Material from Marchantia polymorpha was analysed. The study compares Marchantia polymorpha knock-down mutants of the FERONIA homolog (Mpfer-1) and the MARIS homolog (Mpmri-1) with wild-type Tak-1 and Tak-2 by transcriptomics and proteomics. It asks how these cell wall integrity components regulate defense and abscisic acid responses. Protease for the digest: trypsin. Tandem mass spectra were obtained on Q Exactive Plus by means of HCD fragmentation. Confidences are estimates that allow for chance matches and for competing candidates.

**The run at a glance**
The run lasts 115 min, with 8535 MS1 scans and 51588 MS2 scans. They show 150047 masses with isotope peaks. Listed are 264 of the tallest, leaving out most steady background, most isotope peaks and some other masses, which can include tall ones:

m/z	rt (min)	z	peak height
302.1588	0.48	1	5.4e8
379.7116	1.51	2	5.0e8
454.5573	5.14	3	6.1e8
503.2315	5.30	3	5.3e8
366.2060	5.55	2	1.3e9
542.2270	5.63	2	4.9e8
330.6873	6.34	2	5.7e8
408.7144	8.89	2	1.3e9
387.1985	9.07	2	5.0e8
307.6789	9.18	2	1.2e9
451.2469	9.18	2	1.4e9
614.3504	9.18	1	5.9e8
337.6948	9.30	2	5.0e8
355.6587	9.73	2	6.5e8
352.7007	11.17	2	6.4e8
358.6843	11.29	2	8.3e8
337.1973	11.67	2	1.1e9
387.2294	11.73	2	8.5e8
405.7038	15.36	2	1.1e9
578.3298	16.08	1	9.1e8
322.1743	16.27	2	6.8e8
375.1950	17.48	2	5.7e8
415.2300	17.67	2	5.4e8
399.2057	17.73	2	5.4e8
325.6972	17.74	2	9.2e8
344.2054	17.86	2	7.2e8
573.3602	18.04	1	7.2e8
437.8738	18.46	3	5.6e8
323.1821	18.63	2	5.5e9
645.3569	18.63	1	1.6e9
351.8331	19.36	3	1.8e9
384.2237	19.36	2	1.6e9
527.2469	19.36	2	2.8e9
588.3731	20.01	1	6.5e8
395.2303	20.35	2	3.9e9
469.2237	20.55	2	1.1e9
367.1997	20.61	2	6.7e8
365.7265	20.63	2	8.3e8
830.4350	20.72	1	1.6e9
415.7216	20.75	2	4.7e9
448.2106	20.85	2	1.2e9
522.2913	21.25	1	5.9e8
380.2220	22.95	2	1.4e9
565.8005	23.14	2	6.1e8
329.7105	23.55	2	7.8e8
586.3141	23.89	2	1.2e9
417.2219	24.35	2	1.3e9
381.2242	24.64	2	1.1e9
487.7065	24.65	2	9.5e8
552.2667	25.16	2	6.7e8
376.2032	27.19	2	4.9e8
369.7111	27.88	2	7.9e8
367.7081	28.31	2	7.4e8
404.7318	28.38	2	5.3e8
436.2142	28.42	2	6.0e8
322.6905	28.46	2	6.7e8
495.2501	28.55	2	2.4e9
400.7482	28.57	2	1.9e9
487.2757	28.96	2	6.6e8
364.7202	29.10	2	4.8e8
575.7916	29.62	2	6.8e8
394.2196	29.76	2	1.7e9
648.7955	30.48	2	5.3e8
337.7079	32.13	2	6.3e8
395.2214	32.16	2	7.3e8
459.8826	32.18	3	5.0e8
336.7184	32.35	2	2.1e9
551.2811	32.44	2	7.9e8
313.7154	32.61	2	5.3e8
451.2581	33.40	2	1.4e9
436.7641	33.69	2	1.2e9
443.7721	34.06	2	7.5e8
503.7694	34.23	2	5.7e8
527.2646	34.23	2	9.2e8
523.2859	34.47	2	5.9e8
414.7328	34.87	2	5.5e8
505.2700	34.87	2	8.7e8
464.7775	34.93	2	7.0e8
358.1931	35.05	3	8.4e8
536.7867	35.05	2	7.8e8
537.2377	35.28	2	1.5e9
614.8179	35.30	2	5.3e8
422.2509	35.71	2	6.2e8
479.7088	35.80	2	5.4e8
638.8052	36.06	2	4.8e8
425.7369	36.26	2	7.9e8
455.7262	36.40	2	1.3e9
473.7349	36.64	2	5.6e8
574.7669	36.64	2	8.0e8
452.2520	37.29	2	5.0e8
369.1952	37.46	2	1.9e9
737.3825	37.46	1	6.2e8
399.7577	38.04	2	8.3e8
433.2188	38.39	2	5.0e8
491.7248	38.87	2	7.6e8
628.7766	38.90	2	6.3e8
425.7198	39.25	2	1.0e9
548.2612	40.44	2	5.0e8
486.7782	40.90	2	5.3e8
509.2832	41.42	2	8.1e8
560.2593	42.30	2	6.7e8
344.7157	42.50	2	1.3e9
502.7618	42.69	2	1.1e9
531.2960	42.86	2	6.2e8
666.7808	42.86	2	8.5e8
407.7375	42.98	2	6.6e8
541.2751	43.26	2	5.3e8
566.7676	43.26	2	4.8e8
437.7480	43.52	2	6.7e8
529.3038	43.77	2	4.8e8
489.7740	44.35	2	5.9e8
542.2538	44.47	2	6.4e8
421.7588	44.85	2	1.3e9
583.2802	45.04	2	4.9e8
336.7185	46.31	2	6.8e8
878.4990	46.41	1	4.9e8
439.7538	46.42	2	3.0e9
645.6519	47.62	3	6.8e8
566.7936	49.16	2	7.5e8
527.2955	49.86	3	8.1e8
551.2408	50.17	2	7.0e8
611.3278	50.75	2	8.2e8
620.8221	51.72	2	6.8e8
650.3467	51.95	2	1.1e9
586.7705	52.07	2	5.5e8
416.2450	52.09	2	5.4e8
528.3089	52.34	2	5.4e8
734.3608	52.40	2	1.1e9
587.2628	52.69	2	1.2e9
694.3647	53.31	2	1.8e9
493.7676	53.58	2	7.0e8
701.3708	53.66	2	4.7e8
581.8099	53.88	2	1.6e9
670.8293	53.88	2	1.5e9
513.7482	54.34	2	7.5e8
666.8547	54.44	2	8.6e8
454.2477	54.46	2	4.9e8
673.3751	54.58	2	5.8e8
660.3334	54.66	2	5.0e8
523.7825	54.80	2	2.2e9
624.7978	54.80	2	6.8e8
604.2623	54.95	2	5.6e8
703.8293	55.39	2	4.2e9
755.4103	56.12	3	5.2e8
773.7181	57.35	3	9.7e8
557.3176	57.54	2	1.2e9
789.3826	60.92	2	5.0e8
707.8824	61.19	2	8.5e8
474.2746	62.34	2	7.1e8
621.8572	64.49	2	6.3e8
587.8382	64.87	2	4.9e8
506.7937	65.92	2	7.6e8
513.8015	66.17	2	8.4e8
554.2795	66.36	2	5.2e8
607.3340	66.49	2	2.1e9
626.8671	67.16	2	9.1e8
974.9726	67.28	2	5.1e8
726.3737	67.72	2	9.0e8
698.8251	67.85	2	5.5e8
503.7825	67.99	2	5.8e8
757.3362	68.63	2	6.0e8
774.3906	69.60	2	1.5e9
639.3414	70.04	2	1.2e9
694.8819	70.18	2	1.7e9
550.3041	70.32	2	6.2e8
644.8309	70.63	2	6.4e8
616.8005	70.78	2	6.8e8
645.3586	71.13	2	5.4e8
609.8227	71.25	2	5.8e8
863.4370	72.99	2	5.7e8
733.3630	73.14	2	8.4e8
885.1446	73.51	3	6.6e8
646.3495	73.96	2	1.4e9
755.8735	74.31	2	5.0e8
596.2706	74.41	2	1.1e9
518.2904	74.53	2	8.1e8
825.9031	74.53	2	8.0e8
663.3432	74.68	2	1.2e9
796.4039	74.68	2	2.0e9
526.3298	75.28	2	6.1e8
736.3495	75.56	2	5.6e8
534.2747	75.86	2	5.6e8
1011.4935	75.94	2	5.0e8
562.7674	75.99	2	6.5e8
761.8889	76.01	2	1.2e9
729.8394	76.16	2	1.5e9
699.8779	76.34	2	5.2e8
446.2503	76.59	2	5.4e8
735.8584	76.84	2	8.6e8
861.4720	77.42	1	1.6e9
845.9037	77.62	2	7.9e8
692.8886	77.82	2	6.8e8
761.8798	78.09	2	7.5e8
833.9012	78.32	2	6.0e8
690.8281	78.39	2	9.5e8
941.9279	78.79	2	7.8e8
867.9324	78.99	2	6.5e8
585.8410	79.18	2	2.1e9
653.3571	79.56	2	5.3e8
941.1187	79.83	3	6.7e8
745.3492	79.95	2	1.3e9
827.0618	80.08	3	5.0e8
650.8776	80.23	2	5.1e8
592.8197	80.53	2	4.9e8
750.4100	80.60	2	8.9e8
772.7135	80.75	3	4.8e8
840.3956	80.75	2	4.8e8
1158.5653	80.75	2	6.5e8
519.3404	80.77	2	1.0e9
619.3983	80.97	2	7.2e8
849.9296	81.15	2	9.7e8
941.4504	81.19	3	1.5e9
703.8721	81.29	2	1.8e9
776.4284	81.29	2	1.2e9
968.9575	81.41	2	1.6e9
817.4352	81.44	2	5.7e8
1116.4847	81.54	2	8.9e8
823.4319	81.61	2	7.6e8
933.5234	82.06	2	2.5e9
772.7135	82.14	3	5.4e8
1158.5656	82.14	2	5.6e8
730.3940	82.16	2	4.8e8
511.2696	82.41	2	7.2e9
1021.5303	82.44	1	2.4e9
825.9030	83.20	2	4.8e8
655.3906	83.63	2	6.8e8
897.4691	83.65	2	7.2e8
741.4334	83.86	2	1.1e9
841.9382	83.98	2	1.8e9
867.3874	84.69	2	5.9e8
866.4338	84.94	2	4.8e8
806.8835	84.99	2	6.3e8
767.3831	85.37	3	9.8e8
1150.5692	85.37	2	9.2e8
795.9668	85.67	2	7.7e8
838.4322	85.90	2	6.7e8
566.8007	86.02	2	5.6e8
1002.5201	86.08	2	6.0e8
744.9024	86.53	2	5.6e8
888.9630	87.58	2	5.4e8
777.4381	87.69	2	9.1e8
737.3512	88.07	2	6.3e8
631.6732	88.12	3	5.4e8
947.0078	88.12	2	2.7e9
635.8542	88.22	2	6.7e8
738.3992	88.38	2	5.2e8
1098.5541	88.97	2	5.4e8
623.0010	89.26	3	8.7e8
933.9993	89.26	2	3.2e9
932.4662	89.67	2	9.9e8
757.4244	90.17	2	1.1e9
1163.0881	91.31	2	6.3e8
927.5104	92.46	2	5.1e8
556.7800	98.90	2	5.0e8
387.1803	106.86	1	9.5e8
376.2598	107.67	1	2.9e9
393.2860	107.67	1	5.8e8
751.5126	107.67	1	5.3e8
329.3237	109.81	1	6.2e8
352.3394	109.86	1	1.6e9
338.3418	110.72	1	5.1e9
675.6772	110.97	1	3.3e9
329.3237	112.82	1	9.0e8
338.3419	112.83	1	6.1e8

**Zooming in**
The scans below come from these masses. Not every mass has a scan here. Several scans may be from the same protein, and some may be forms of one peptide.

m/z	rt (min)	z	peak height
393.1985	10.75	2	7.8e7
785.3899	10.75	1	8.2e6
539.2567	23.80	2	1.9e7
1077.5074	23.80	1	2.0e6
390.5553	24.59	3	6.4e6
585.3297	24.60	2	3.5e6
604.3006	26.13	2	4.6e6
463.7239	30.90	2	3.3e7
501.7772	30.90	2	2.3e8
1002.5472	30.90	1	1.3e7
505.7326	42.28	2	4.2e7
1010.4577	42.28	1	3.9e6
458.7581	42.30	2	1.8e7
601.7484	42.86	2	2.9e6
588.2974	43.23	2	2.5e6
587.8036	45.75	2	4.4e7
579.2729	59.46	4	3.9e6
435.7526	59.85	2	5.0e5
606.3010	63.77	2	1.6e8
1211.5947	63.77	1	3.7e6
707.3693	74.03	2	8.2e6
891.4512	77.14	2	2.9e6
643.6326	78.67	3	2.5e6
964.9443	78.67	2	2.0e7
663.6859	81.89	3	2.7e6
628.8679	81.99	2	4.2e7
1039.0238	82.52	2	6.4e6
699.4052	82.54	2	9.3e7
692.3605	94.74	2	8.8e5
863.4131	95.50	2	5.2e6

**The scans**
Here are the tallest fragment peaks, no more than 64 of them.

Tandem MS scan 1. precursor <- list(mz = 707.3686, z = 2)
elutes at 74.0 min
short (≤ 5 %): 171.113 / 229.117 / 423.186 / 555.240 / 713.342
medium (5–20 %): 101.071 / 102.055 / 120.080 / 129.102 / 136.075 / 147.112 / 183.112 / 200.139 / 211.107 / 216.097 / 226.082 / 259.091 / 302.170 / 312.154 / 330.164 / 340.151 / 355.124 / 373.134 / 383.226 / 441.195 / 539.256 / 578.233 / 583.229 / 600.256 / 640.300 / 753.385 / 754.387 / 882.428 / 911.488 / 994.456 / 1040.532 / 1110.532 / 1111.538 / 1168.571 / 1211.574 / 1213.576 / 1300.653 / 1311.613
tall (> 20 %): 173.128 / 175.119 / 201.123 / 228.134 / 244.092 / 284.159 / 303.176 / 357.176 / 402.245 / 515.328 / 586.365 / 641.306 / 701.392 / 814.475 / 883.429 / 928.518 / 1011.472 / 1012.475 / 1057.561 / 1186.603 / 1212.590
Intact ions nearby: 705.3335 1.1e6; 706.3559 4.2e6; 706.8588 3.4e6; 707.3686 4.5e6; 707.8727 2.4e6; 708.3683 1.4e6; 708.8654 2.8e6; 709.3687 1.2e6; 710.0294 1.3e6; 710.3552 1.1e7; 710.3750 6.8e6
Peak assignments: 101.071 (imm Q), 102.055 (imm E), 175.119 (y1), 200.139 (a2), 201.123 (internal-LD-CO), 211.107 (b2-NH3), 216.097 (internal-NE-CO), 226.082 (internal-NE-H2O), 228.134 (b2), 229.117 (internal-LD), 244.092 (internal-NE), 259.091 (internal-EE), 303.176 (y2), 340.151 (b3-NH3), 355.124 (internal-NEE-H2O), 357.176 (b3), 373.134 (internal-NEE), 402.245 (y3), 515.328 (y4), 583.229 (b5-NH3), 586.365 (y5), 600.256 (b5), 701.392 (y6), 713.342 (b6), 814.475 (y7), 911.488 (y8-NH3), 928.518 (y8), 1040.532 (y9-NH3), 1057.561 (y9), 1186.603 (y10), 1300.653 (y11)
Best match: INEENLDALVQR
Confidence: near certain, 99%
Protein: J domain-containing protein (Mp_zg00390, A0A679DXU7)

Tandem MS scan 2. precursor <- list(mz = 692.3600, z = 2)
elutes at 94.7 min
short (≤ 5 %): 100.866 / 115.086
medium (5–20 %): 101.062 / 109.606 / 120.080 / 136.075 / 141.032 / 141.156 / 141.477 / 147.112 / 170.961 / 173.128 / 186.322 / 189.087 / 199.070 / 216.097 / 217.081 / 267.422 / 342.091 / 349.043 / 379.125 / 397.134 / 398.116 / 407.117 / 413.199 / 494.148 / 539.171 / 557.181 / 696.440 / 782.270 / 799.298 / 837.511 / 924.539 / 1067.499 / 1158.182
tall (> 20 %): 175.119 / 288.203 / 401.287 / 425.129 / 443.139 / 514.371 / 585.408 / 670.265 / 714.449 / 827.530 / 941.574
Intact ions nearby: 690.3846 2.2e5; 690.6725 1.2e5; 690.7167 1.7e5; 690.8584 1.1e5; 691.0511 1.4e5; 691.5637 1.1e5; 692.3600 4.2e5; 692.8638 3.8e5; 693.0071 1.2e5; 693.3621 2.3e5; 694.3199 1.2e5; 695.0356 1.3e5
Peak assignments: 175.119 (y1), 189.087 (internal-DT-CO), 199.070 (a2), 216.097 (internal-TN), 217.081 (internal-DT), 288.203 (y2), 342.091 (b3), 401.287 (y3), 425.129 (b4-H2O), 443.139 (b4), 514.371 (y4), 539.171 (b5-H2O), 557.181 (b5), 585.408 (y5), 670.265 (b6), 696.440 (y6-H2O), 714.449 (y6), 799.298 (b7), 827.530 (y7), 924.539 (y8-NH3), 941.574 (y8)
Best match: [Gln->pyro-Glu]-QDDTNLEALLLR
Confidence: near certain, 99%
Protein: J domain-containing protein (Mp_zg00390, A0A679DXU7)

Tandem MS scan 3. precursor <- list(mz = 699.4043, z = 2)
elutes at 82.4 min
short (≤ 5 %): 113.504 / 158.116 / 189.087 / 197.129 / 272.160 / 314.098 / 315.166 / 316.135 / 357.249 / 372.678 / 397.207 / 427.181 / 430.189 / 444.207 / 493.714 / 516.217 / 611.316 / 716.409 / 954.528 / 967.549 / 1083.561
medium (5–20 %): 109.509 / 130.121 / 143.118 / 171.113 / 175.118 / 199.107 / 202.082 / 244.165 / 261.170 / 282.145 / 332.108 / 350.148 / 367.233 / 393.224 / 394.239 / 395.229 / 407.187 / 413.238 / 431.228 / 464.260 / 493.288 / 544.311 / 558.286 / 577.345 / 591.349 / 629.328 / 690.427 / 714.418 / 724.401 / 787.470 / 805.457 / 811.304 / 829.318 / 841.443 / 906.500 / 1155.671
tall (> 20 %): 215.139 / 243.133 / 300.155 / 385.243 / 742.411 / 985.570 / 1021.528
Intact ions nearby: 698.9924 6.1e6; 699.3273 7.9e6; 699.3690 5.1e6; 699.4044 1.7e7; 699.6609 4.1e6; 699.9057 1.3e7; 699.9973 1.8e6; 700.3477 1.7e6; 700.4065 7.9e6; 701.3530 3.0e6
Peak assignments: 143.118 (internal-GI-CO), 171.113 (internal-GI), 197.129 (internal-PV), 199.107 (internal-PT), 215.139 (a2), 243.133 (b2), 244.165 (y2), 272.160 (a3), 282.145 (b3-H2O), 300.155 (b3), 357.249 (y3), 385.243 (a4), 394.239 (y7++), 395.229 (b4-H2O), 397.207 (internal-EGIP), 413.238 (b4), 431.228 (internal-PVYA), 493.288 (y9++), 544.311 (internal-PVYAL), 591.349 (y5), 629.328 (internal-PTPVYA), 787.470 (y7), 985.570 (y9), 1155.671 (y11)
Best match: LEGIPTPVYALPK
Confidence: near certain, 99%
Protein: indole-3-pyruvate monooxygenase (Mp_6g01420, A0AAF6BME2)

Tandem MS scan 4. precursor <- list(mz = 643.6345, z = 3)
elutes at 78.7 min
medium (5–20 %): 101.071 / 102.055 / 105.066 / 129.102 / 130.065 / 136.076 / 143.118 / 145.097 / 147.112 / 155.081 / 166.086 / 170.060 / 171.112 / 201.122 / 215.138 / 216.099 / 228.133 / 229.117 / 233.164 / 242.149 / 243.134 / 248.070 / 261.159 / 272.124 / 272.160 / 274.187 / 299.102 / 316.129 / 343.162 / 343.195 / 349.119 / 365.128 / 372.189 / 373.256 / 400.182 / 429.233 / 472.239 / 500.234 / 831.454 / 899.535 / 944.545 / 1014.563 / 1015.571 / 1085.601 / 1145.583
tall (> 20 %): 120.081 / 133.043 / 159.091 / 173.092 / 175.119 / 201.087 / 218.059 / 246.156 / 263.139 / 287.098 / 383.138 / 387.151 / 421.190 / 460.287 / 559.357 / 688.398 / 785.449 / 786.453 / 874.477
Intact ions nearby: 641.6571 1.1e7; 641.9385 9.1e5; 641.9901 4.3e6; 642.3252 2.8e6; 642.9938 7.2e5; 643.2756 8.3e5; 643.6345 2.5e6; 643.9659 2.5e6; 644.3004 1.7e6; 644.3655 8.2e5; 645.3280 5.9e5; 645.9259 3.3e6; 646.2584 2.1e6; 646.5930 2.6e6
Peak assignments: 102.055 (imm E), 133.043 (imm C(cam)), 136.076 (imm Y), 159.091 (imm W), 175.119 (y1), 248.070 (b2), 274.187 (y2), 343.162 (internal-ADGV), 349.119 (b3), 373.256 (y3), 429.233 (y7-NH3++), 460.287 (y4), 559.357 (y5), 688.398 (y6), 874.477 (y7)
Best match: SC[Carbamidomethyl]TYNSADGVWEVSVVR
Confidence: near certain, 99%
Protein: indole-3-pyruvate monooxygenase (Mp_6g01420, A0AAF6BME2)
Probably mixed in: AEADLPTLLDAR, charge 2, m/z 642.84; its peaks: 201.087 (b2), 246.156 (y2), 272.124 (b3), 387.151 (b4), 500.234 (b5), 785.449 (y7)

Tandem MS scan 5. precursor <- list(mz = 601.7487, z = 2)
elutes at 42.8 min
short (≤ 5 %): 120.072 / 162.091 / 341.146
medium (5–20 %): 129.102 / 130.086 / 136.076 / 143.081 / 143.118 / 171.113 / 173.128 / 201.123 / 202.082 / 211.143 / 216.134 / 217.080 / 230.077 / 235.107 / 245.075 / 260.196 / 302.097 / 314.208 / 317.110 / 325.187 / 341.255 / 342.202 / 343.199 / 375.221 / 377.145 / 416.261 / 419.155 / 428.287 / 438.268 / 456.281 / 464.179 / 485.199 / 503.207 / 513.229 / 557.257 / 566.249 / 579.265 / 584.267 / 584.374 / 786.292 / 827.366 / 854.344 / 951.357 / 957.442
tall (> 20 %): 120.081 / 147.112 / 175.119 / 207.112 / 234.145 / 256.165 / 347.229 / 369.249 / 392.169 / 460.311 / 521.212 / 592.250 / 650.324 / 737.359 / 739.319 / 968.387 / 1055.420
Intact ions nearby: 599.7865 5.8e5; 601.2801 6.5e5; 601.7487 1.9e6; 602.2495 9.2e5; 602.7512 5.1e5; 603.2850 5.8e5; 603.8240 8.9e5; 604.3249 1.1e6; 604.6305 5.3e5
Peak assignments: 120.081 (imm F), 175.119 (y1), 207.112 (a2), 235.107 (b2), 317.110 (internal-SND), 377.145 (internal-NDF), 392.169 (y3), 464.179 (b4), 503.207 (y4-H2O), 521.212 (y4), 592.250 (y5), 739.319 (y6), 854.344 (y7), 951.357 (y8-NH3), 968.387 (y8), 1055.420 (y9)
Best match: FSNDFAEGC[Carbamidomethyl]R
Confidence: near certain, 99%
Protein: 3-hydroxyisobutyryl-CoA hydrolase (MARPO_0013s0174, A0A2R6XIT1)

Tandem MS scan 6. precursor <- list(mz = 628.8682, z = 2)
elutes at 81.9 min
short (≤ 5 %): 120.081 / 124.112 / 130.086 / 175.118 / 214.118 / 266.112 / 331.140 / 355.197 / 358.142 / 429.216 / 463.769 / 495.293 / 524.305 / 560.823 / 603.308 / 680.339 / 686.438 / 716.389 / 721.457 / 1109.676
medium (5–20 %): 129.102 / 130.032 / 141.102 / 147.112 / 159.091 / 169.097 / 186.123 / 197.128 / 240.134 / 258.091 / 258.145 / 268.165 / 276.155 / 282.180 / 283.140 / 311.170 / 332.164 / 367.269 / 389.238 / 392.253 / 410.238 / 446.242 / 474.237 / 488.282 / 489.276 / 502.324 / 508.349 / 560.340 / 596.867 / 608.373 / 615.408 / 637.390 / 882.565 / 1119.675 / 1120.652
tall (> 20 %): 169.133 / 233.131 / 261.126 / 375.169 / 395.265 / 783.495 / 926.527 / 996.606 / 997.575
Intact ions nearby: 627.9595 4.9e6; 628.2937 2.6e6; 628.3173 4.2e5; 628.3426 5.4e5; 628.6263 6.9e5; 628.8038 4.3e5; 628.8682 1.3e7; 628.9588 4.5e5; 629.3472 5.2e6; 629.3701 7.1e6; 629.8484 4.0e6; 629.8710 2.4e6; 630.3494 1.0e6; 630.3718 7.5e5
Peak assignments: 129.102 (y1-H2O), 130.086 (y1-NH3), 141.102 (internal-PA-CO), 147.112 (y1), 169.097 (internal-PA), 186.123 (internal-NV-CO), 197.128 (b2-CH4SO), 214.118 (internal-NV), 233.131 (a2), 258.145 (y2-H2O), 261.126 (b2), 268.165 (internal-VPA), 276.155 (y2), 282.180 (internal-PAL), 311.170 (b3-CH4SO), 358.142 (b3-NH3), 375.169 (b3), 389.238 (y3), 392.253 (y7++), 395.265 (internal-PALI), 410.238 (b4-CH4SO), 446.242 (a4), 474.237 (b4), 502.324 (y4), 508.349 (internal-PALII), 596.867 (precursor-CH4SO++), 615.408 (y5), 637.390 (internal-PALIIE), 686.438 (y6), 783.495 (y7), 882.565 (y8), 996.606 (y9)
Best match: M[Oxidation]LNVPALIIEK
Confidence: near certain, 99%
Protein: indole-3-pyruvate monooxygenase (Mp_6g01420, A0AAF6BME2)
Probably mixed in: M[Oxidation]IAPIIDELAR, charge 2, m/z 629.35; its peaks: 175.118 (y1), 332.164 (b3), 429.216 (b4), 488.282 (y4), 603.308 (y5), 716.389 (y6), 926.527 (y8)

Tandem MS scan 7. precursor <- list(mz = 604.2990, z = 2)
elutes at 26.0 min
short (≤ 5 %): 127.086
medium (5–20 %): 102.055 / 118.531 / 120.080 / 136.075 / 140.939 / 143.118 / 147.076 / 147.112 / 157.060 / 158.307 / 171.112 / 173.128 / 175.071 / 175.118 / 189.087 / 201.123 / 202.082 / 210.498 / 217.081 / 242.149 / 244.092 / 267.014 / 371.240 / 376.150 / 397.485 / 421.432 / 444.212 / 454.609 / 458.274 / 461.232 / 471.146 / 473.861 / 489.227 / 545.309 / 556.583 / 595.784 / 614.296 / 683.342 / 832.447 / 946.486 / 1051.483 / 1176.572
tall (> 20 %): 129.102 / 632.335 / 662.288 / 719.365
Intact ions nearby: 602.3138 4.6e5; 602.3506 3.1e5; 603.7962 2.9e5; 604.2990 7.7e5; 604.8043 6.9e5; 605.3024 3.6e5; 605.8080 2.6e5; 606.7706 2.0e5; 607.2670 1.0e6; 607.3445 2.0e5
Peak assignments: 147.076 (a2), 157.060 (b2-H2O), 173.128 (internal-LS-CO), 175.071 (b2), 175.118 (y1), 201.123 (internal-LS), 202.082 (internal-SN), 244.092 (b3-H2O), 371.240 (y3), 376.150 (b4), 458.274 (y4), 461.232 (a5), 489.227 (b5), 545.309 (y5), 595.784 (precursor-NH3++), 632.335 (y6), 719.365 (y7), 832.447 (y8), 946.486 (y9)
Best match: SSSNLSSSSPVR
Confidence: near certain, 99%
Protein: Uncharacterized protein (AXG93_2278s1120, A0A176WHE8)

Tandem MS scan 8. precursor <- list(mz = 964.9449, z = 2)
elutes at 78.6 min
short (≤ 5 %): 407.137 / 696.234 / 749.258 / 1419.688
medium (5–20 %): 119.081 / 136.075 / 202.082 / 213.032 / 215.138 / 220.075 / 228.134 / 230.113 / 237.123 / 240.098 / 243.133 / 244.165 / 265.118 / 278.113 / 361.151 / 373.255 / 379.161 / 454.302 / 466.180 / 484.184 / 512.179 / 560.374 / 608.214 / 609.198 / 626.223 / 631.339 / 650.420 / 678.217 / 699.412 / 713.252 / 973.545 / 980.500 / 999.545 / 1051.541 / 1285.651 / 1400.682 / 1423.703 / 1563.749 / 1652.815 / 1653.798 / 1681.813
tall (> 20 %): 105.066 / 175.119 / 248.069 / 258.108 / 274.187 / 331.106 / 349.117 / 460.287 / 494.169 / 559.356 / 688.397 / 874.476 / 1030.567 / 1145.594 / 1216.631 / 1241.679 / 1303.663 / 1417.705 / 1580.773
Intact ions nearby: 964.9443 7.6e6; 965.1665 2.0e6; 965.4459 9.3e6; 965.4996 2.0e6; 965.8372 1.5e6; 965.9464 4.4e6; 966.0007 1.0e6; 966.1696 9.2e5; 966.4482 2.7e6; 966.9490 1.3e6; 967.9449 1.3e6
Same neutral mass as scan 4, in a different charge state and at about the same time. Recurring here: scan 4's b3, y1, y2, y3, y4, y5, y6 and y7.
Peak assignments: 136.075 (imm Y), 175.119 (y1), 202.082 (internal-NS), 220.075 (a2), 237.123 (internal-TY-CO), 248.069 (b2), 265.118 (internal-TY), 274.187 (y2), 278.113 (internal-YN), 331.106 (b3-H2O), 349.117 (b3), 361.151 (internal-TYN-H2O), 373.255 (y3), 379.161 (internal-TYN), 460.287 (y4), 484.184 (a4), 494.169 (b4-H2O), 512.179 (b4), 559.356 (y5), 608.214 (b5-H2O), 609.198 (b5-NH3), 626.223 (b5), 688.397 (y6), 696.234 (b6-NH3), 713.252 (b6), 874.476 (y7), 973.545 (y8), 1030.567 (y9), 1145.594 (y10), 1216.631 (y11), 1285.651 (y12-H2O), 1303.663 (y12), 1400.682 (y13-NH3), 1417.705 (y13), 1563.749 (y14-NH3), 1580.773 (y14), 1681.813 (y15)
Best match: SC[Carbamidomethyl]TYNSADGVWEVSVVR
Confidence: near certain, 99%
Protein: indole-3-pyruvate monooxygenase (Mp_6g01420, A0AAF6BME2)

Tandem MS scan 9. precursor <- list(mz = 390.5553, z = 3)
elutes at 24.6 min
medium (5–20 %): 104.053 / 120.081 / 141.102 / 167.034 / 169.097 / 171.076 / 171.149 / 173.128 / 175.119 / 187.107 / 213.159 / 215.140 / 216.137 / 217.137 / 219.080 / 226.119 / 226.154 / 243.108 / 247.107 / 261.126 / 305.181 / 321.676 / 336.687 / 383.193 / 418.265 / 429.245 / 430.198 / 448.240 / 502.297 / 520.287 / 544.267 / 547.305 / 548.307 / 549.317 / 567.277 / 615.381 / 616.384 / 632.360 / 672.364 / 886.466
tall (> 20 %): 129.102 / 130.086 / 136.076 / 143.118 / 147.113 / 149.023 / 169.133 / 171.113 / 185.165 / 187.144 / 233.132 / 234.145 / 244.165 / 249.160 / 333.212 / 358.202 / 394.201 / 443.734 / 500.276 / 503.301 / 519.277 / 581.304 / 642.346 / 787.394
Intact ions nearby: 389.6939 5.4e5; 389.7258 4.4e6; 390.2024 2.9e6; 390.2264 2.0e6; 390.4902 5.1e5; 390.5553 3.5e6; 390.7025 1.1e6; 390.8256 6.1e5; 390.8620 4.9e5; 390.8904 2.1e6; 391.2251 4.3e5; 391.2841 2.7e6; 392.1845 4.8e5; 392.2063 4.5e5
Peak assignments: 129.102 (y1-H2O), 130.086 (y1-NH3), 143.118 (a2), 147.113 (y1), 171.113 (b2), 226.154 (y2-H2O), 244.165 (y2), 305.181 (b6-NH3++), 336.687 (y6++), 394.201 (y7++), 429.245 (y4), 443.734 (y8++), 500.276 (y9++), 544.267 (y5), 672.364 (y6), 787.394 (y7), 886.466 (y8)
Best match: AVLVDKDNAPK
Confidence: near certain, 99%
Protein: 3-hydroxyisobutyryl-CoA hydrolase (MARPO_0013s0174, A0A2R6XIT1)

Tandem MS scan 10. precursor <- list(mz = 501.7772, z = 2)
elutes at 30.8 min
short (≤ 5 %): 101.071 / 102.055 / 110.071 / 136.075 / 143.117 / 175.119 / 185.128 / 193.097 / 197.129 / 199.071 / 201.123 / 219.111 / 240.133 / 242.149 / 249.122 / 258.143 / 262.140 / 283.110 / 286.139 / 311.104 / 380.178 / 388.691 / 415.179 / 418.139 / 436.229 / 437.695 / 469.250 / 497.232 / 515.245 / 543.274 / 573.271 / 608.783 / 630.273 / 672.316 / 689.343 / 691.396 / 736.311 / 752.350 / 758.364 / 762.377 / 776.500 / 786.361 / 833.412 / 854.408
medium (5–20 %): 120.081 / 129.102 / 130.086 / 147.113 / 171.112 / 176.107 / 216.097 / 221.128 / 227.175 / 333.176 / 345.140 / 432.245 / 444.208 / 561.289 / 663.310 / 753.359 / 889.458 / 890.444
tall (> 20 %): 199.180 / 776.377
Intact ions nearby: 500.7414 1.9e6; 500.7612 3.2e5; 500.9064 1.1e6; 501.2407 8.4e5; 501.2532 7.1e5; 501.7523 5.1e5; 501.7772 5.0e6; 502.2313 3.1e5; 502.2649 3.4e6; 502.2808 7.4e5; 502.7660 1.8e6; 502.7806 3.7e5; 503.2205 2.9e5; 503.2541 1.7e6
Peak assignments: 101.071 (imm Q), 102.055 (imm E), 129.102 (y1-H2O), 130.086 (y1-NH3), 147.113 (y1), 199.180 (a2), 201.123 (internal-IS), 216.097 (internal-SQ), 227.175 (b2), 262.140 (y2), 286.139 (internal-VAD), 333.176 (y3), 345.140 (internal-SQE), 380.178 (y7-NH3++), 388.691 (y7++), 415.179 (internal-EVAD), 432.245 (y4), 436.229 (y8-H2O++), 444.208 (internal-SQEV), 543.274 (y5-H2O), 561.289 (y5), 672.316 (y6-NH3), 689.343 (y6), 758.364 (y7-H2O), 776.377 (y7), 889.458 (y8)
Best match: LISQEVADK
Confidence: near certain, 99%
Protein: indole-3-pyruvate monooxygenase (Mp_6g01420, A0AAF6BME2)
Probably mixed in: LGAVC[Carbamidomethyl]EQVK, charge 2, m/z 502.27; its peaks: 171.112 (b2), 242.149 (b3), 663.310 (y5), 762.377 (y6), 833.412 (y7), 890.444 (y8)

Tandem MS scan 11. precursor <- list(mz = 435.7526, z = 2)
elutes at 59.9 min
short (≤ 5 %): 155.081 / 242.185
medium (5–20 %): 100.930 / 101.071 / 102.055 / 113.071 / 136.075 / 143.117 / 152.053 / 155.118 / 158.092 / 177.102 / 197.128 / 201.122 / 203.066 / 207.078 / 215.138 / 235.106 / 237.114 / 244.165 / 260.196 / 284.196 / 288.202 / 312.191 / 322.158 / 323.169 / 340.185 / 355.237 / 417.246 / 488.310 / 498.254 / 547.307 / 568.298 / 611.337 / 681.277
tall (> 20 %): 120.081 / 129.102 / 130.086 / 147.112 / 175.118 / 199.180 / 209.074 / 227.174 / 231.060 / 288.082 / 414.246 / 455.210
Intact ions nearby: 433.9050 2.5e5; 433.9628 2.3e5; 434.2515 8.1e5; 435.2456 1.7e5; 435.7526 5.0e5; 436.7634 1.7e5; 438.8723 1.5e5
Peak assignments: no assignments
Best match: unknown

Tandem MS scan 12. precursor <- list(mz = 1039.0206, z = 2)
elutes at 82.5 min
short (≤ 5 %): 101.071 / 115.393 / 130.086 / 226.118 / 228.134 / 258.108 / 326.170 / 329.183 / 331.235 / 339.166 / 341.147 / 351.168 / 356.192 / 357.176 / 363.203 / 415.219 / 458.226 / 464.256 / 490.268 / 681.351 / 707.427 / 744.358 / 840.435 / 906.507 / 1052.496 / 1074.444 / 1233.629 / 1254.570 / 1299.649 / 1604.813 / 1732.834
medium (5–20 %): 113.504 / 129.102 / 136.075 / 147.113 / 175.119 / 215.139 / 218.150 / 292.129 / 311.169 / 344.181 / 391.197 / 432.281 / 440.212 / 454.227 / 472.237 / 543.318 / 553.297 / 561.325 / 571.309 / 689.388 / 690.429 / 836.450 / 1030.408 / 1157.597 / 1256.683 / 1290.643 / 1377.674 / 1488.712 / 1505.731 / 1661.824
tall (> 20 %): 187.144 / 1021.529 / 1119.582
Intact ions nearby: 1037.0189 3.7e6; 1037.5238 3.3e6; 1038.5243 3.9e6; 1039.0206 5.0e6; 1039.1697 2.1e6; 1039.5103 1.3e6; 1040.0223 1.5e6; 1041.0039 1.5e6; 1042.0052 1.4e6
Peak assignments: 101.071 (imm Q), 129.102 (y1-H2O), 130.086 (y1-NH3), 147.113 (y1), 187.144 (a2), 215.139 (b2), 218.150 (y2), 228.134 (internal-VQ), 258.108 (internal-QE), 326.170 (b3-H2O), 331.235 (y3), 344.181 (b3), 356.192 (internal-AGVQ), 357.176 (internal-EAGV), 415.219 (b4), 432.281 (y4), 454.227 (b5-H2O), 472.237 (b5), 543.318 (y5-H2O), 553.297 (b6-H2O), 561.325 (y5), 571.309 (b6), 681.351 (b7-H2O), 689.388 (y6), 744.358 (y13-H2O++), 836.450 (y7), 1119.582 (y9), 1233.629 (y10), 1290.643 (y11), 1377.674 (y12), 1488.712 (y13-NH3), 1505.731 (y13), 1604.813 (y14), 1661.824 (y15)
Best match: TIEAGVQSGNPWFQETLAK selected as M+1
Confidence: near certain, 99%
Protein: 3-hydroxyisobutyryl-CoA hydrolase (MARPO_0013s0174, A0A2R6XIT1)

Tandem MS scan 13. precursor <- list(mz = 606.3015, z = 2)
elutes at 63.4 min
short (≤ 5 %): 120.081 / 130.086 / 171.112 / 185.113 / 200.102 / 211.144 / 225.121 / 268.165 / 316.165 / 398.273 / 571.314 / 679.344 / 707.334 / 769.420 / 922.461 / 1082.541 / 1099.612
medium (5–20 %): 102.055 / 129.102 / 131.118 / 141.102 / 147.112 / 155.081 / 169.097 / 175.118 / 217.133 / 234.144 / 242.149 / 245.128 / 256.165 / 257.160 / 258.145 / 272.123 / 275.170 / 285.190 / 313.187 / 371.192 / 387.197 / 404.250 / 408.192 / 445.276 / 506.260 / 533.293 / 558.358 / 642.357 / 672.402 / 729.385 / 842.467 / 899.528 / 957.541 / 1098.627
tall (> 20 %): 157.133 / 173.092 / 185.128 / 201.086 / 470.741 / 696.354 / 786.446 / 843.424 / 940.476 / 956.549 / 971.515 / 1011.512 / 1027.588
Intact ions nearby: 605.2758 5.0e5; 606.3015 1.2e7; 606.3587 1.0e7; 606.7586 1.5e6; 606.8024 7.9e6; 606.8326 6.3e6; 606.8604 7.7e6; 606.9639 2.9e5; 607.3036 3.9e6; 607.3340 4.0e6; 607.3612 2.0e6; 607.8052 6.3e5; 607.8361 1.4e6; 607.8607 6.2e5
Peak assignments: 102.055 (imm E), 120.081 (imm F), 129.102 (y1-H2O), 130.086 (y1-NH3), 141.102 (internal-AP-CO), 147.112 (y1), 169.097 (internal-AP), 171.112 (internal-GL), 173.092 (a2), 201.086 (b2), 217.133 (internal-PF-CO), 234.144 (y2), 245.128 (internal-PF), 258.145 (y5-H2O++), 272.123 (b3), 316.165 (internal-APF), 404.250 (y4), 408.192 (internal-PFY), 470.741 (y8++), 506.260 (y9++), 533.293 (y5), 696.354 (y6), 707.334 (internal-PFYEGL), 843.424 (y7), 922.461 (y8-H2O), 940.476 (y8), 1011.512 (y9)
Best match: AEAPFYEGLSK
Confidence: near certain, 99%
Protein: indole-3-pyruvate monooxygenase (Mp_6g01420, A0AAF6BME2)
Probably mixed in: IAAGLNNLGIQK, charge 2, m/z 606.36; its peaks: 185.128 (b2), 256.165 (b3), 275.170 (y2), 313.187 (b4), 445.276 (y4), 558.358 (y5), 672.402 (y6), 786.446 (y7), 899.528 (y8), 956.549 (y9), 1027.588 (y10), 1098.627 (y11)

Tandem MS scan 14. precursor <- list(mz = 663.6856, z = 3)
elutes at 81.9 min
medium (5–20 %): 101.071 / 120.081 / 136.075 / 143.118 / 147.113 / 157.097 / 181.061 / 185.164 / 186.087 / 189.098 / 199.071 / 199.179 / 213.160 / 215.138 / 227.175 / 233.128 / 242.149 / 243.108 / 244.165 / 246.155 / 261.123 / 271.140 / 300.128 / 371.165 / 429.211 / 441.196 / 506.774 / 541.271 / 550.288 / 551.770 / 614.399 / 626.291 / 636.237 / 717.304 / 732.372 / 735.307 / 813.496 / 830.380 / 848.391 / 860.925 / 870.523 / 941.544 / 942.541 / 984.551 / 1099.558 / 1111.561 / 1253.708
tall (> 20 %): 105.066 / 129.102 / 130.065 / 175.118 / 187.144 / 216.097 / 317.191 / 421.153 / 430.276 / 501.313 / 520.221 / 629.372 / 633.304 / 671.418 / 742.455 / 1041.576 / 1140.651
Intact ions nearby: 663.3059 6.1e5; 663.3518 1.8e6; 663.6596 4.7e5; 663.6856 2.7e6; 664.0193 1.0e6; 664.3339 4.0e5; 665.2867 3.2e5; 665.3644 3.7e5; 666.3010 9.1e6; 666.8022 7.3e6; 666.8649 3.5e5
Peak assignments: 101.071 (imm Q), 129.102 (internal-VG-CO), 136.075 (imm Y), 157.097 (internal-VG), 175.118 (y1), 185.164 (internal-VI-CO), 186.087 (internal-GQ), 199.071 (b2-NH3), 213.160 (internal-VI), 216.097 (b2), 233.128 (internal-PY-CO), 242.149 (internal-AGI), 243.108 (internal-GGQ), 246.155 (y2), 261.123 (internal-PY), 271.140 (internal-VGGG), 300.128 (internal-GGGQ), 317.191 (y3), 421.153 (internal-PYC[Carbamidomethyl]), 430.276 (y4), 501.313 (y5), 520.221 (internal-PYC[Carbamidomethyl]V), 614.399 (y6), 633.304 (internal-PYC[Carbamidomethyl]VI), 636.237 (b5), 671.418 (y7), 717.304 (b6-H2O), 732.372 (internal-PYC[Carbamidomethyl]VIV), 735.307 (b6), 742.455 (y8), 830.380 (b7-H2O), 848.391 (b7), 870.523 (y9), 984.551 (y11), 1041.576 (y12), 1140.651 (y13), 1253.708 (y14)
Best match: SQPYC[Carbamidomethyl]VIVGGGQAGIALAAR selected as M+1
Confidence: near certain, 99%
Protein: indole-3-pyruvate monooxygenase (Mp_6g01420, A0AAF6BME2)

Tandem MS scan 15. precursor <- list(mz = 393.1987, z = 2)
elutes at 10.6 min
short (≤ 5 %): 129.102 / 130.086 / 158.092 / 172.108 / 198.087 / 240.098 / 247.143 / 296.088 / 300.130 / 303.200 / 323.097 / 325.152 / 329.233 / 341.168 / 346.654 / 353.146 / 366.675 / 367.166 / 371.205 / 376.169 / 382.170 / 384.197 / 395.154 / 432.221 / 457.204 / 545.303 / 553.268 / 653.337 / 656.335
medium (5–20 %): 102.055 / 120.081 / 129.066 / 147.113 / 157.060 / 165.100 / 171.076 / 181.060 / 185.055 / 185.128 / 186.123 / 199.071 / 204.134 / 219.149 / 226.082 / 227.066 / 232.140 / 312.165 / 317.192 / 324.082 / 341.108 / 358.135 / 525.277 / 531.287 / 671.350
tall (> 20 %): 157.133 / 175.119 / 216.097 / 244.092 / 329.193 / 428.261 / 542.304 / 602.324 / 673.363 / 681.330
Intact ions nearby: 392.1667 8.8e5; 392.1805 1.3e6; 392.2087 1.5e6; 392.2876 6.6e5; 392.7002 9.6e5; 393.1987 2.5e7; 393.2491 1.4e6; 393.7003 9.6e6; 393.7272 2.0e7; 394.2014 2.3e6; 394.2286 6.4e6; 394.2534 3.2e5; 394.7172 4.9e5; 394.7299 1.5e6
Peak assignments: 102.055 (imm E), 158.092 (y1-NH3), 175.119 (y1), 216.097 (a2), 226.082 (b2-H2O), 227.066 (b2-NH3), 232.140 (y2), 244.092 (b2), 312.165 (y3-NH3), 329.193 (y3), 341.108 (b3-NH3), 358.135 (b3), 384.197 (precursor-H2O++), 428.261 (y4), 457.204 (b4), 525.277 (y5-NH3), 542.304 (y5), 653.337 (y6-H2O), 671.350 (y6)
Best match: NENVPGR
Confidence: near certain, 99%
Protein: indole-3-pyruvate monooxygenase (Mp_6g01420, A0AAF6BME2)
Probably mixed in: IAAGNGVGK, charge 2, m/z 393.73; its peaks: 147.113 (y1), 185.128 (b2), 204.134 (y2), 303.200 (y3), 531.287 (y6), 602.324 (y7), 673.363 (y8)

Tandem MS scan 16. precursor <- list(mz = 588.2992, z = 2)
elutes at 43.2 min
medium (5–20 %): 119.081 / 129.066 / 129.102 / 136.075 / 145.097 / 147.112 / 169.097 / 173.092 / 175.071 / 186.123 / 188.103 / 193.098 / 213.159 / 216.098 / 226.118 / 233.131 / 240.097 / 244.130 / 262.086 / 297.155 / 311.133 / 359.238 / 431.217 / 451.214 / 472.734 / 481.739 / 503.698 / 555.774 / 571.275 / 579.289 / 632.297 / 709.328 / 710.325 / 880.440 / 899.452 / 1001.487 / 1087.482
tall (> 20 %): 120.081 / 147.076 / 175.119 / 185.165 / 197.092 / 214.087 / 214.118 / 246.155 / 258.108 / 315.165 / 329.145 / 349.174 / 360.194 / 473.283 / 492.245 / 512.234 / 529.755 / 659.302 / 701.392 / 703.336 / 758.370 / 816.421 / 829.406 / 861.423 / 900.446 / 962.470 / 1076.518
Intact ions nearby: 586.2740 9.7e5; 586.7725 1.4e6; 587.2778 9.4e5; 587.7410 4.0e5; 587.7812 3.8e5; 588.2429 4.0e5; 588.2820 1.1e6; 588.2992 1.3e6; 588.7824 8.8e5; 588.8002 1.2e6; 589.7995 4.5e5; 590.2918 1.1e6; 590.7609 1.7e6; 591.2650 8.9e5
Peak assignments: 175.119 (y1), 186.123 (a2), 188.103 (internal-NT-CO), 197.092 (b2-NH3), 214.118 (b2), 216.098 (internal-NT), 246.155 (y2), 262.086 (internal-TC[Carbamidomethyl]), 297.155 (b3-H2O), 315.165 (b3), 359.238 (y3), 431.217 (y7++), 472.734 (y8-H2O++), 473.283 (y4), 481.739 (y8++), 529.755 (y9-H2O++), 579.289 (precursor-H2O++), 701.392 (y6), 861.423 (y7), 962.470 (y8), 1076.518 (y9)
Best match: VNTC[Carbamidomethyl]LN[Deamidated]NLAR
Confidence: very likely, 85%
Protein: indole-3-pyruvate monooxygenase (Mp_6g01420, A0AAF6BME2)

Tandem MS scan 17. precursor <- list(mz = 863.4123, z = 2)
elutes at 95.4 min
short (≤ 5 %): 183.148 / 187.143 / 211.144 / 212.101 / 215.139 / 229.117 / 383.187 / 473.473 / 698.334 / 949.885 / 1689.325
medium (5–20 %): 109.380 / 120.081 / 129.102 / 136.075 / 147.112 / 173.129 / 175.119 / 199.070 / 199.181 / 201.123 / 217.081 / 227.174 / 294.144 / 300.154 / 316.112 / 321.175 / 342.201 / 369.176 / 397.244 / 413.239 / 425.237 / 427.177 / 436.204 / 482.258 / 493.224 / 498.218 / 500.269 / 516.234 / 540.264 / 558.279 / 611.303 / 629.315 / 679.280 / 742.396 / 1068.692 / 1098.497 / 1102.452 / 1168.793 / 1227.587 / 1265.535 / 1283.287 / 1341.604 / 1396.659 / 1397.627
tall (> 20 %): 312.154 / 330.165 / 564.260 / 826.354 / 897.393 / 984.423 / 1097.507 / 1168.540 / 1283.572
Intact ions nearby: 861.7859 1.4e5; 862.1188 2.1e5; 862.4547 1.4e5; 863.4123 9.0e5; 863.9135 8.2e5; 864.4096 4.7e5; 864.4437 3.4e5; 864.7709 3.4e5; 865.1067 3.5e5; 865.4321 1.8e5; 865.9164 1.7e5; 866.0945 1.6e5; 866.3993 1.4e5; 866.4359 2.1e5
Peak assignments: 120.081 (imm F), 129.102 (y1-H2O), 147.112 (y1), 173.129 (internal-SL-CO), 199.070 (b2-H2O), 199.181 (internal-LL-CO), 201.123 (internal-SL), 217.081 (b2), 227.174 (internal-LL), 229.117 (internal-LD), 300.154 (internal-LDA), 312.154 (b3-H2O), 321.175 (y3), 330.165 (b3), 342.201 (internal-LLD), 413.239 (internal-LLDA), 425.237 (b4-H2O), 436.204 (y4), 493.224 (y5), 540.264 (b5-H2O), 558.279 (b5), 564.260 (y6), 611.303 (b6-H2O), 629.315 (b6), 742.396 (b7), 826.354 (y8), 897.393 (y9), 984.423 (y10), 1097.507 (y11), 1168.540 (y12), 1283.572 (y13), 1396.659 (y14)
Best match: ESLLDALSAFDAGDSSK
Confidence: near certain, 99%
Protein: J domain-containing protein (Mp_zg00390, A0A679DXU7)

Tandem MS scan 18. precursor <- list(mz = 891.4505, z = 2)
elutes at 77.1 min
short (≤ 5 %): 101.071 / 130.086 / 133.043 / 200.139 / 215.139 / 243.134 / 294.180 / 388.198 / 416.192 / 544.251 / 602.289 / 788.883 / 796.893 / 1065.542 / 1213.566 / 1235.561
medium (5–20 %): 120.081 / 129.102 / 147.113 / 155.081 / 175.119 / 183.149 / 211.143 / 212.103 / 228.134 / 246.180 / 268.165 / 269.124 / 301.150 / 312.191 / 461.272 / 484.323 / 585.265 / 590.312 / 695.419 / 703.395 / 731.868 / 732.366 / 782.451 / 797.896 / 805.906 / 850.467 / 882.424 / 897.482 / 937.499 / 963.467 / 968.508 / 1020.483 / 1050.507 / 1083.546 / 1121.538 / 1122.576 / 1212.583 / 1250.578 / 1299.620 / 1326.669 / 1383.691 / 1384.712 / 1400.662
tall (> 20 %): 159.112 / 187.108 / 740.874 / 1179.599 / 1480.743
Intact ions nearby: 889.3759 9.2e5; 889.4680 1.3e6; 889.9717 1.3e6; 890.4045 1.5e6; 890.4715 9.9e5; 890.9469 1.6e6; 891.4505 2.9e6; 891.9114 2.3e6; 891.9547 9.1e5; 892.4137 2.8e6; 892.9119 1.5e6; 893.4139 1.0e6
Peak assignments: 175.119 (y1), 268.165 (b3), 484.323 (y4), 695.419 (y6), 782.451 (y7), 796.893 (y15-H2O++), 805.906 (y15++), 897.482 (y8), 968.508 (y9), 1065.542 (y10-H2O), 1083.546 (y10), 1212.583 (y11), 1299.620 (y12), 1400.662 (y13)
Best match: GLPITSEDADSPNPLVR selected as M+1
Confidence: very likely, 90%
Protein: PHD-type domain-containing protein (AXG93_2482s1080, A0A176VC83)

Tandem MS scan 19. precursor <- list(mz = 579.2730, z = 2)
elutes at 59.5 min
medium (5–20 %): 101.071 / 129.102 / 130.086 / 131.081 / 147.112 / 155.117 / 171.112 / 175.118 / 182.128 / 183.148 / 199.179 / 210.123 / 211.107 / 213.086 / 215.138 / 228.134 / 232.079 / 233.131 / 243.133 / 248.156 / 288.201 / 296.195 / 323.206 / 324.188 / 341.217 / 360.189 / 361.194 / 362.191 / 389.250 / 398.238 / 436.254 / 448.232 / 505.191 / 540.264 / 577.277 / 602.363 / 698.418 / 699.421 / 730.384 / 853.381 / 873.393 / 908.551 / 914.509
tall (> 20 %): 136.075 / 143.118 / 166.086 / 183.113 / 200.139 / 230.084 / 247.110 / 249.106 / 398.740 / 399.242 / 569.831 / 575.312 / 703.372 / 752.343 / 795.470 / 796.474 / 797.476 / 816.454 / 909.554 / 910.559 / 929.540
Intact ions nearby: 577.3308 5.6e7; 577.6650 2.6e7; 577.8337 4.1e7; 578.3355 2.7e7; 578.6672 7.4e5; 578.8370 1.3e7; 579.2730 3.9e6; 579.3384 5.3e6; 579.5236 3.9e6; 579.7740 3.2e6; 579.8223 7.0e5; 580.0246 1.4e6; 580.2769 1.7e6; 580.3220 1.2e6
Peak assignments: no assignments
Best match: no peptide assigned

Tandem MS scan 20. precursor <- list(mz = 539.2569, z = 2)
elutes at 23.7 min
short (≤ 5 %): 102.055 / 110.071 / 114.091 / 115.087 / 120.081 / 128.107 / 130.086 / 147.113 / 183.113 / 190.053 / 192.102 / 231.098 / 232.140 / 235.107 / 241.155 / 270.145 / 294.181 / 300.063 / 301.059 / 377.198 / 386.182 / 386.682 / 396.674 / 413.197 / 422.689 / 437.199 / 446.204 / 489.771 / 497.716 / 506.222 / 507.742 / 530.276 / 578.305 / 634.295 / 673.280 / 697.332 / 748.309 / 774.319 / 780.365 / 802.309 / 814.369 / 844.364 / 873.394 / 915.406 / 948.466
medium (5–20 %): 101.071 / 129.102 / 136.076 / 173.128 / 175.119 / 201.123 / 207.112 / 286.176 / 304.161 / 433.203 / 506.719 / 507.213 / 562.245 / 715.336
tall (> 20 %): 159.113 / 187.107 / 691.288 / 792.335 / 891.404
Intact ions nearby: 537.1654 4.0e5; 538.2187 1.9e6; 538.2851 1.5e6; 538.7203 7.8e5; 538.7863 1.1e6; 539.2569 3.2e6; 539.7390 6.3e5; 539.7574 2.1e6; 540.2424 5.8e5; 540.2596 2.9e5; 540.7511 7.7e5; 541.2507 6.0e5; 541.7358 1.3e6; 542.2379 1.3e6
Peak assignments: 102.055 (imm E), 159.113 (a2), 173.128 (internal-VT-CO), 175.119 (y1), 183.113 (internal-VT-H2O), 187.107 (b2), 201.123 (internal-VT), 231.098 (internal-TE), 286.176 (b3), 304.161 (y2), 396.674 (y6++), 433.203 (y3), 437.199 (y7-H2O++), 446.204 (y7++), 562.245 (y4), 673.280 (y5-H2O), 691.288 (y5), 774.319 (y6-H2O), 792.335 (y6), 873.394 (y7-H2O), 891.404 (y7)
Best match: SVVTEEEER
Confidence: near certain, 99%
Protein: Uncharacterized protein (AXG93_2278s1120, A0A176WHE8)

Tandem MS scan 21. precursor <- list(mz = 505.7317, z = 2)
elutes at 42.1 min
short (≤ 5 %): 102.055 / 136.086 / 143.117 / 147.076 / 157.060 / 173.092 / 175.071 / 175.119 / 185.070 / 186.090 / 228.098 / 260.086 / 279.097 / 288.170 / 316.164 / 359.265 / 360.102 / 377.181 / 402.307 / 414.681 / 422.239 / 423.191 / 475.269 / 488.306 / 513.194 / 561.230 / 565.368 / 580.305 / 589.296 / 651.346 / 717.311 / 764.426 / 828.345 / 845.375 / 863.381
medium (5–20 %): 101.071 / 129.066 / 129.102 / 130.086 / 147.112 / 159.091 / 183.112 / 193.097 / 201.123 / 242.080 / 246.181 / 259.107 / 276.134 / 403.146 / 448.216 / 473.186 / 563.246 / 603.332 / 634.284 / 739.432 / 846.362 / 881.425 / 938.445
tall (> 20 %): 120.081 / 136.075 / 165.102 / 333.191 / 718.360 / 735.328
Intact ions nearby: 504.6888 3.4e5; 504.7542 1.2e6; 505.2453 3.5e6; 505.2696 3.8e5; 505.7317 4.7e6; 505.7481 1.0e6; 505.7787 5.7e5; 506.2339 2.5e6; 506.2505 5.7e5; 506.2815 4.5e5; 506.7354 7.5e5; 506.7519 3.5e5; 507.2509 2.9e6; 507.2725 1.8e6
Peak assignments: 101.071 (imm Q), 120.081 (imm F), 129.102 (y1-H2O), 130.086 (y1-NH3), 147.112 (y1), 159.091 (imm W), 173.092 (internal-TA), 259.107 (b2-NH3), 276.134 (b2), 316.164 (y2-NH3), 333.191 (y2), 377.181 (b3), 403.146 (internal-TADD), 423.191 (y7-H2O++), 448.216 (b4), 563.246 (b5), 634.284 (y5), 735.328 (y6), 845.375 (y7-H2O), 846.362 (y7-NH3), 863.381 (y7)
Best match: FQTADDWK
Confidence: near certain, 99%
Protein: indole-3-pyruvate monooxygenase (Mp_6g01420, A0AAF6BME2)

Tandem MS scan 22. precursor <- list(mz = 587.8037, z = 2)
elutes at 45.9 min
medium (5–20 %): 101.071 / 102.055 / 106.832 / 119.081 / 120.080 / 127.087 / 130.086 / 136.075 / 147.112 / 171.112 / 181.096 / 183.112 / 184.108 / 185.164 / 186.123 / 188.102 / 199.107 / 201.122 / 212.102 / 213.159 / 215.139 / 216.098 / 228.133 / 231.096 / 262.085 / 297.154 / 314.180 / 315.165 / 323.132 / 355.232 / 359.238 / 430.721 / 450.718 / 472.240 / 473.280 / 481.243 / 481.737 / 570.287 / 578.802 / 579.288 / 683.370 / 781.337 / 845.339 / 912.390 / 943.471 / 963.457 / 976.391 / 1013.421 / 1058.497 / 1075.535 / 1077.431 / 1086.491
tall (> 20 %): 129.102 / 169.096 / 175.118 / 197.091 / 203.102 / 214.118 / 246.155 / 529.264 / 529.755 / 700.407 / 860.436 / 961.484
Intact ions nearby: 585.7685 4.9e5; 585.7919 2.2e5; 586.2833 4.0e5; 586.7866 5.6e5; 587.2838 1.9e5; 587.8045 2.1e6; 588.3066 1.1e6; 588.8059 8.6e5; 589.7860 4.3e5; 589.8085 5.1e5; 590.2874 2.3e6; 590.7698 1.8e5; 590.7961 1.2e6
Against scan 16, this peptide measures about 0.99 Da lighter. Recurring here: that scan's b2, b3, y1, y2, y3 and y4. Shifted by that mass, divided by the ion's charge: that scan's y6 to 700.407, y7 to 860.436, y7++ to 430.721, y8 to 961.484, y8++ to 481.243.
Peak assignments: 175.118 (y1), 186.123 (a2), 188.102 (internal-NT-CO), 197.091 (b2-NH3), 214.118 (b2), 216.098 (internal-NT), 228.133 (internal-LN), 246.155 (y2), 262.085 (internal-TC[Carbamidomethyl]), 297.154 (b3-H2O), 315.165 (b3), 359.238 (y3), 430.721 (y7++), 472.240 (y8-H2O++), 473.280 (y4), 481.243 (y8++), 529.264 (y9-H2O++), 529.755 (y9-NH3++), 579.288 (precursor-NH3++), 700.407 (y6), 860.436 (y7), 943.471 (y8-H2O), 961.484 (y8), 1058.497 (y9-NH3), 1075.535 (y9)
Best match: VNTC[Carbamidomethyl]LNNLAR
Confidence: near certain, 99%
Protein: indole-3-pyruvate monooxygenase (Mp_6g01420, A0AAF6BME2)

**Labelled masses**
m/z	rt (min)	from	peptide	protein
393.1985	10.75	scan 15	NENVPGR	indole-3-pyruvate monooxygenase (A0AAF6BME2)
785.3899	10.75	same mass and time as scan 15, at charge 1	NENVPGR	indole-3-pyruvate monooxygenase (A0AAF6BME2)
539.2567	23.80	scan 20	SVVTEEEER	Uncharacterized protein (A0A176WHE8)
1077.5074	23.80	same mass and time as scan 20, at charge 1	SVVTEEEER	Uncharacterized protein (A0A176WHE8)
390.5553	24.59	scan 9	AVLVDKDNAPK	3-hydroxyisobutyryl-CoA hydrolase (A0A2R6XIT1)
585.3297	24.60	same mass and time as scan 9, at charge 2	AVLVDKDNAPK	3-hydroxyisobutyryl-CoA hydrolase (A0A2R6XIT1)
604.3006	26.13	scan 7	SSSNLSSSSPVR	Uncharacterized protein (A0A176WHE8)
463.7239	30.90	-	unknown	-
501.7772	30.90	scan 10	LISQEVADK	indole-3-pyruvate monooxygenase (A0AAF6BME2)
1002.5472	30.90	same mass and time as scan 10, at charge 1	LISQEVADK	indole-3-pyruvate monooxygenase (A0AAF6BME2)
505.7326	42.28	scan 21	FQTADDWK	indole-3-pyruvate monooxygenase (A0AAF6BME2)
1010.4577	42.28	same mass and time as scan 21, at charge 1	FQTADDWK	indole-3-pyruvate monooxygenase (A0AAF6BME2)
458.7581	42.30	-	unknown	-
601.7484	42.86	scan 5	FSNDFAEGC[Carbamidomethyl]R	3-hydroxyisobutyryl-CoA hydrolase (A0A2R6XIT1)
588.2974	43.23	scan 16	VNTC[Carbamidomethyl]LN[Deamidated]NLAR	indole-3-pyruvate monooxygenase (A0AAF6BME2)
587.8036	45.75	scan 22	VNTC[Carbamidomethyl]LNNLAR	indole-3-pyruvate monooxygenase (A0AAF6BME2)
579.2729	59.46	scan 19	unknown	-
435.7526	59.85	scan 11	unknown	-
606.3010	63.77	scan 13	AEAPFYEGLSK	indole-3-pyruvate monooxygenase (A0AAF6BME2)
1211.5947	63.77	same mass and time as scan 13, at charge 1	AEAPFYEGLSK	indole-3-pyruvate monooxygenase (A0AAF6BME2)
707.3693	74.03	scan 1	INEENLDALVQR	J domain-containing protein (A0A679DXU7)
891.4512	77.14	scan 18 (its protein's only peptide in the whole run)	GLPITSEDADSPNPLVR selected as M+1	PHD-type domain-containing protein (A0A176VC83) (rests on one peptide)
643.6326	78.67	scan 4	SC[Carbamidomethyl]TYNSADGVWEVSVVR	indole-3-pyruvate monooxygenase (A0AAF6BME2)
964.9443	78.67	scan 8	SC[Carbamidomethyl]TYNSADGVWEVSVVR	indole-3-pyruvate monooxygenase (A0AAF6BME2)
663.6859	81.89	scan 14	SQPYC[Carbamidomethyl]VIVGGGQAGIALAAR selected as M+1	indole-3-pyruvate monooxygenase (A0AAF6BME2)
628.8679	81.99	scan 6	M[Oxidation]LNVPALIIEK	indole-3-pyruvate monooxygenase (A0AAF6BME2)
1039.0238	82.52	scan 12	TIEAGVQSGNPWFQETLAK selected as M+1	3-hydroxyisobutyryl-CoA hydrolase (A0A2R6XIT1)
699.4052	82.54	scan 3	LEGIPTPVYALPK	indole-3-pyruvate monooxygenase (A0AAF6BME2)
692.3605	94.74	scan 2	[Gln->pyro-Glu]-QDDTNLEALLLR	J domain-containing protein (A0A679DXU7)
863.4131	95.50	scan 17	ESLLDALSAFDAGDSSK	J domain-containing protein (A0A679DXU7)

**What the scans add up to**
- Scans 1, 2 and 17: 3 peptides of J domain-containing protein (Mp_zg00390, A0A679DXU7). These scans cover residues 159-175, 220-231 and 338-349 of its 488 residues.
- Scans 3, 4, 6, 8, 10, 13, 14, 15, 16, 21 and 22: 9 peptides of indole-3-pyruvate monooxygenase (Mp_6g01420, A0AAF6BME2). These scans cover residues 147-153, 171-190, 193-203, 270-286, 334-341, 382-391, 430-440, 525-533 and 592-604 of its 608 residues.
- Scans 5, 9 and 12: 3 peptides of 3-hydroxyisobutyryl-CoA hydrolase (MARPO_0013s0174, A0A2R6XIT1). These scans cover residues 297-315 and 358-378 of its 426 residues.
- Scans 7 and 20: 2 peptides of Uncharacterized protein (AXG93_2278s1120, A0A176WHE8). These scans cover residues 118-129 and 163-171 of its 257 residues.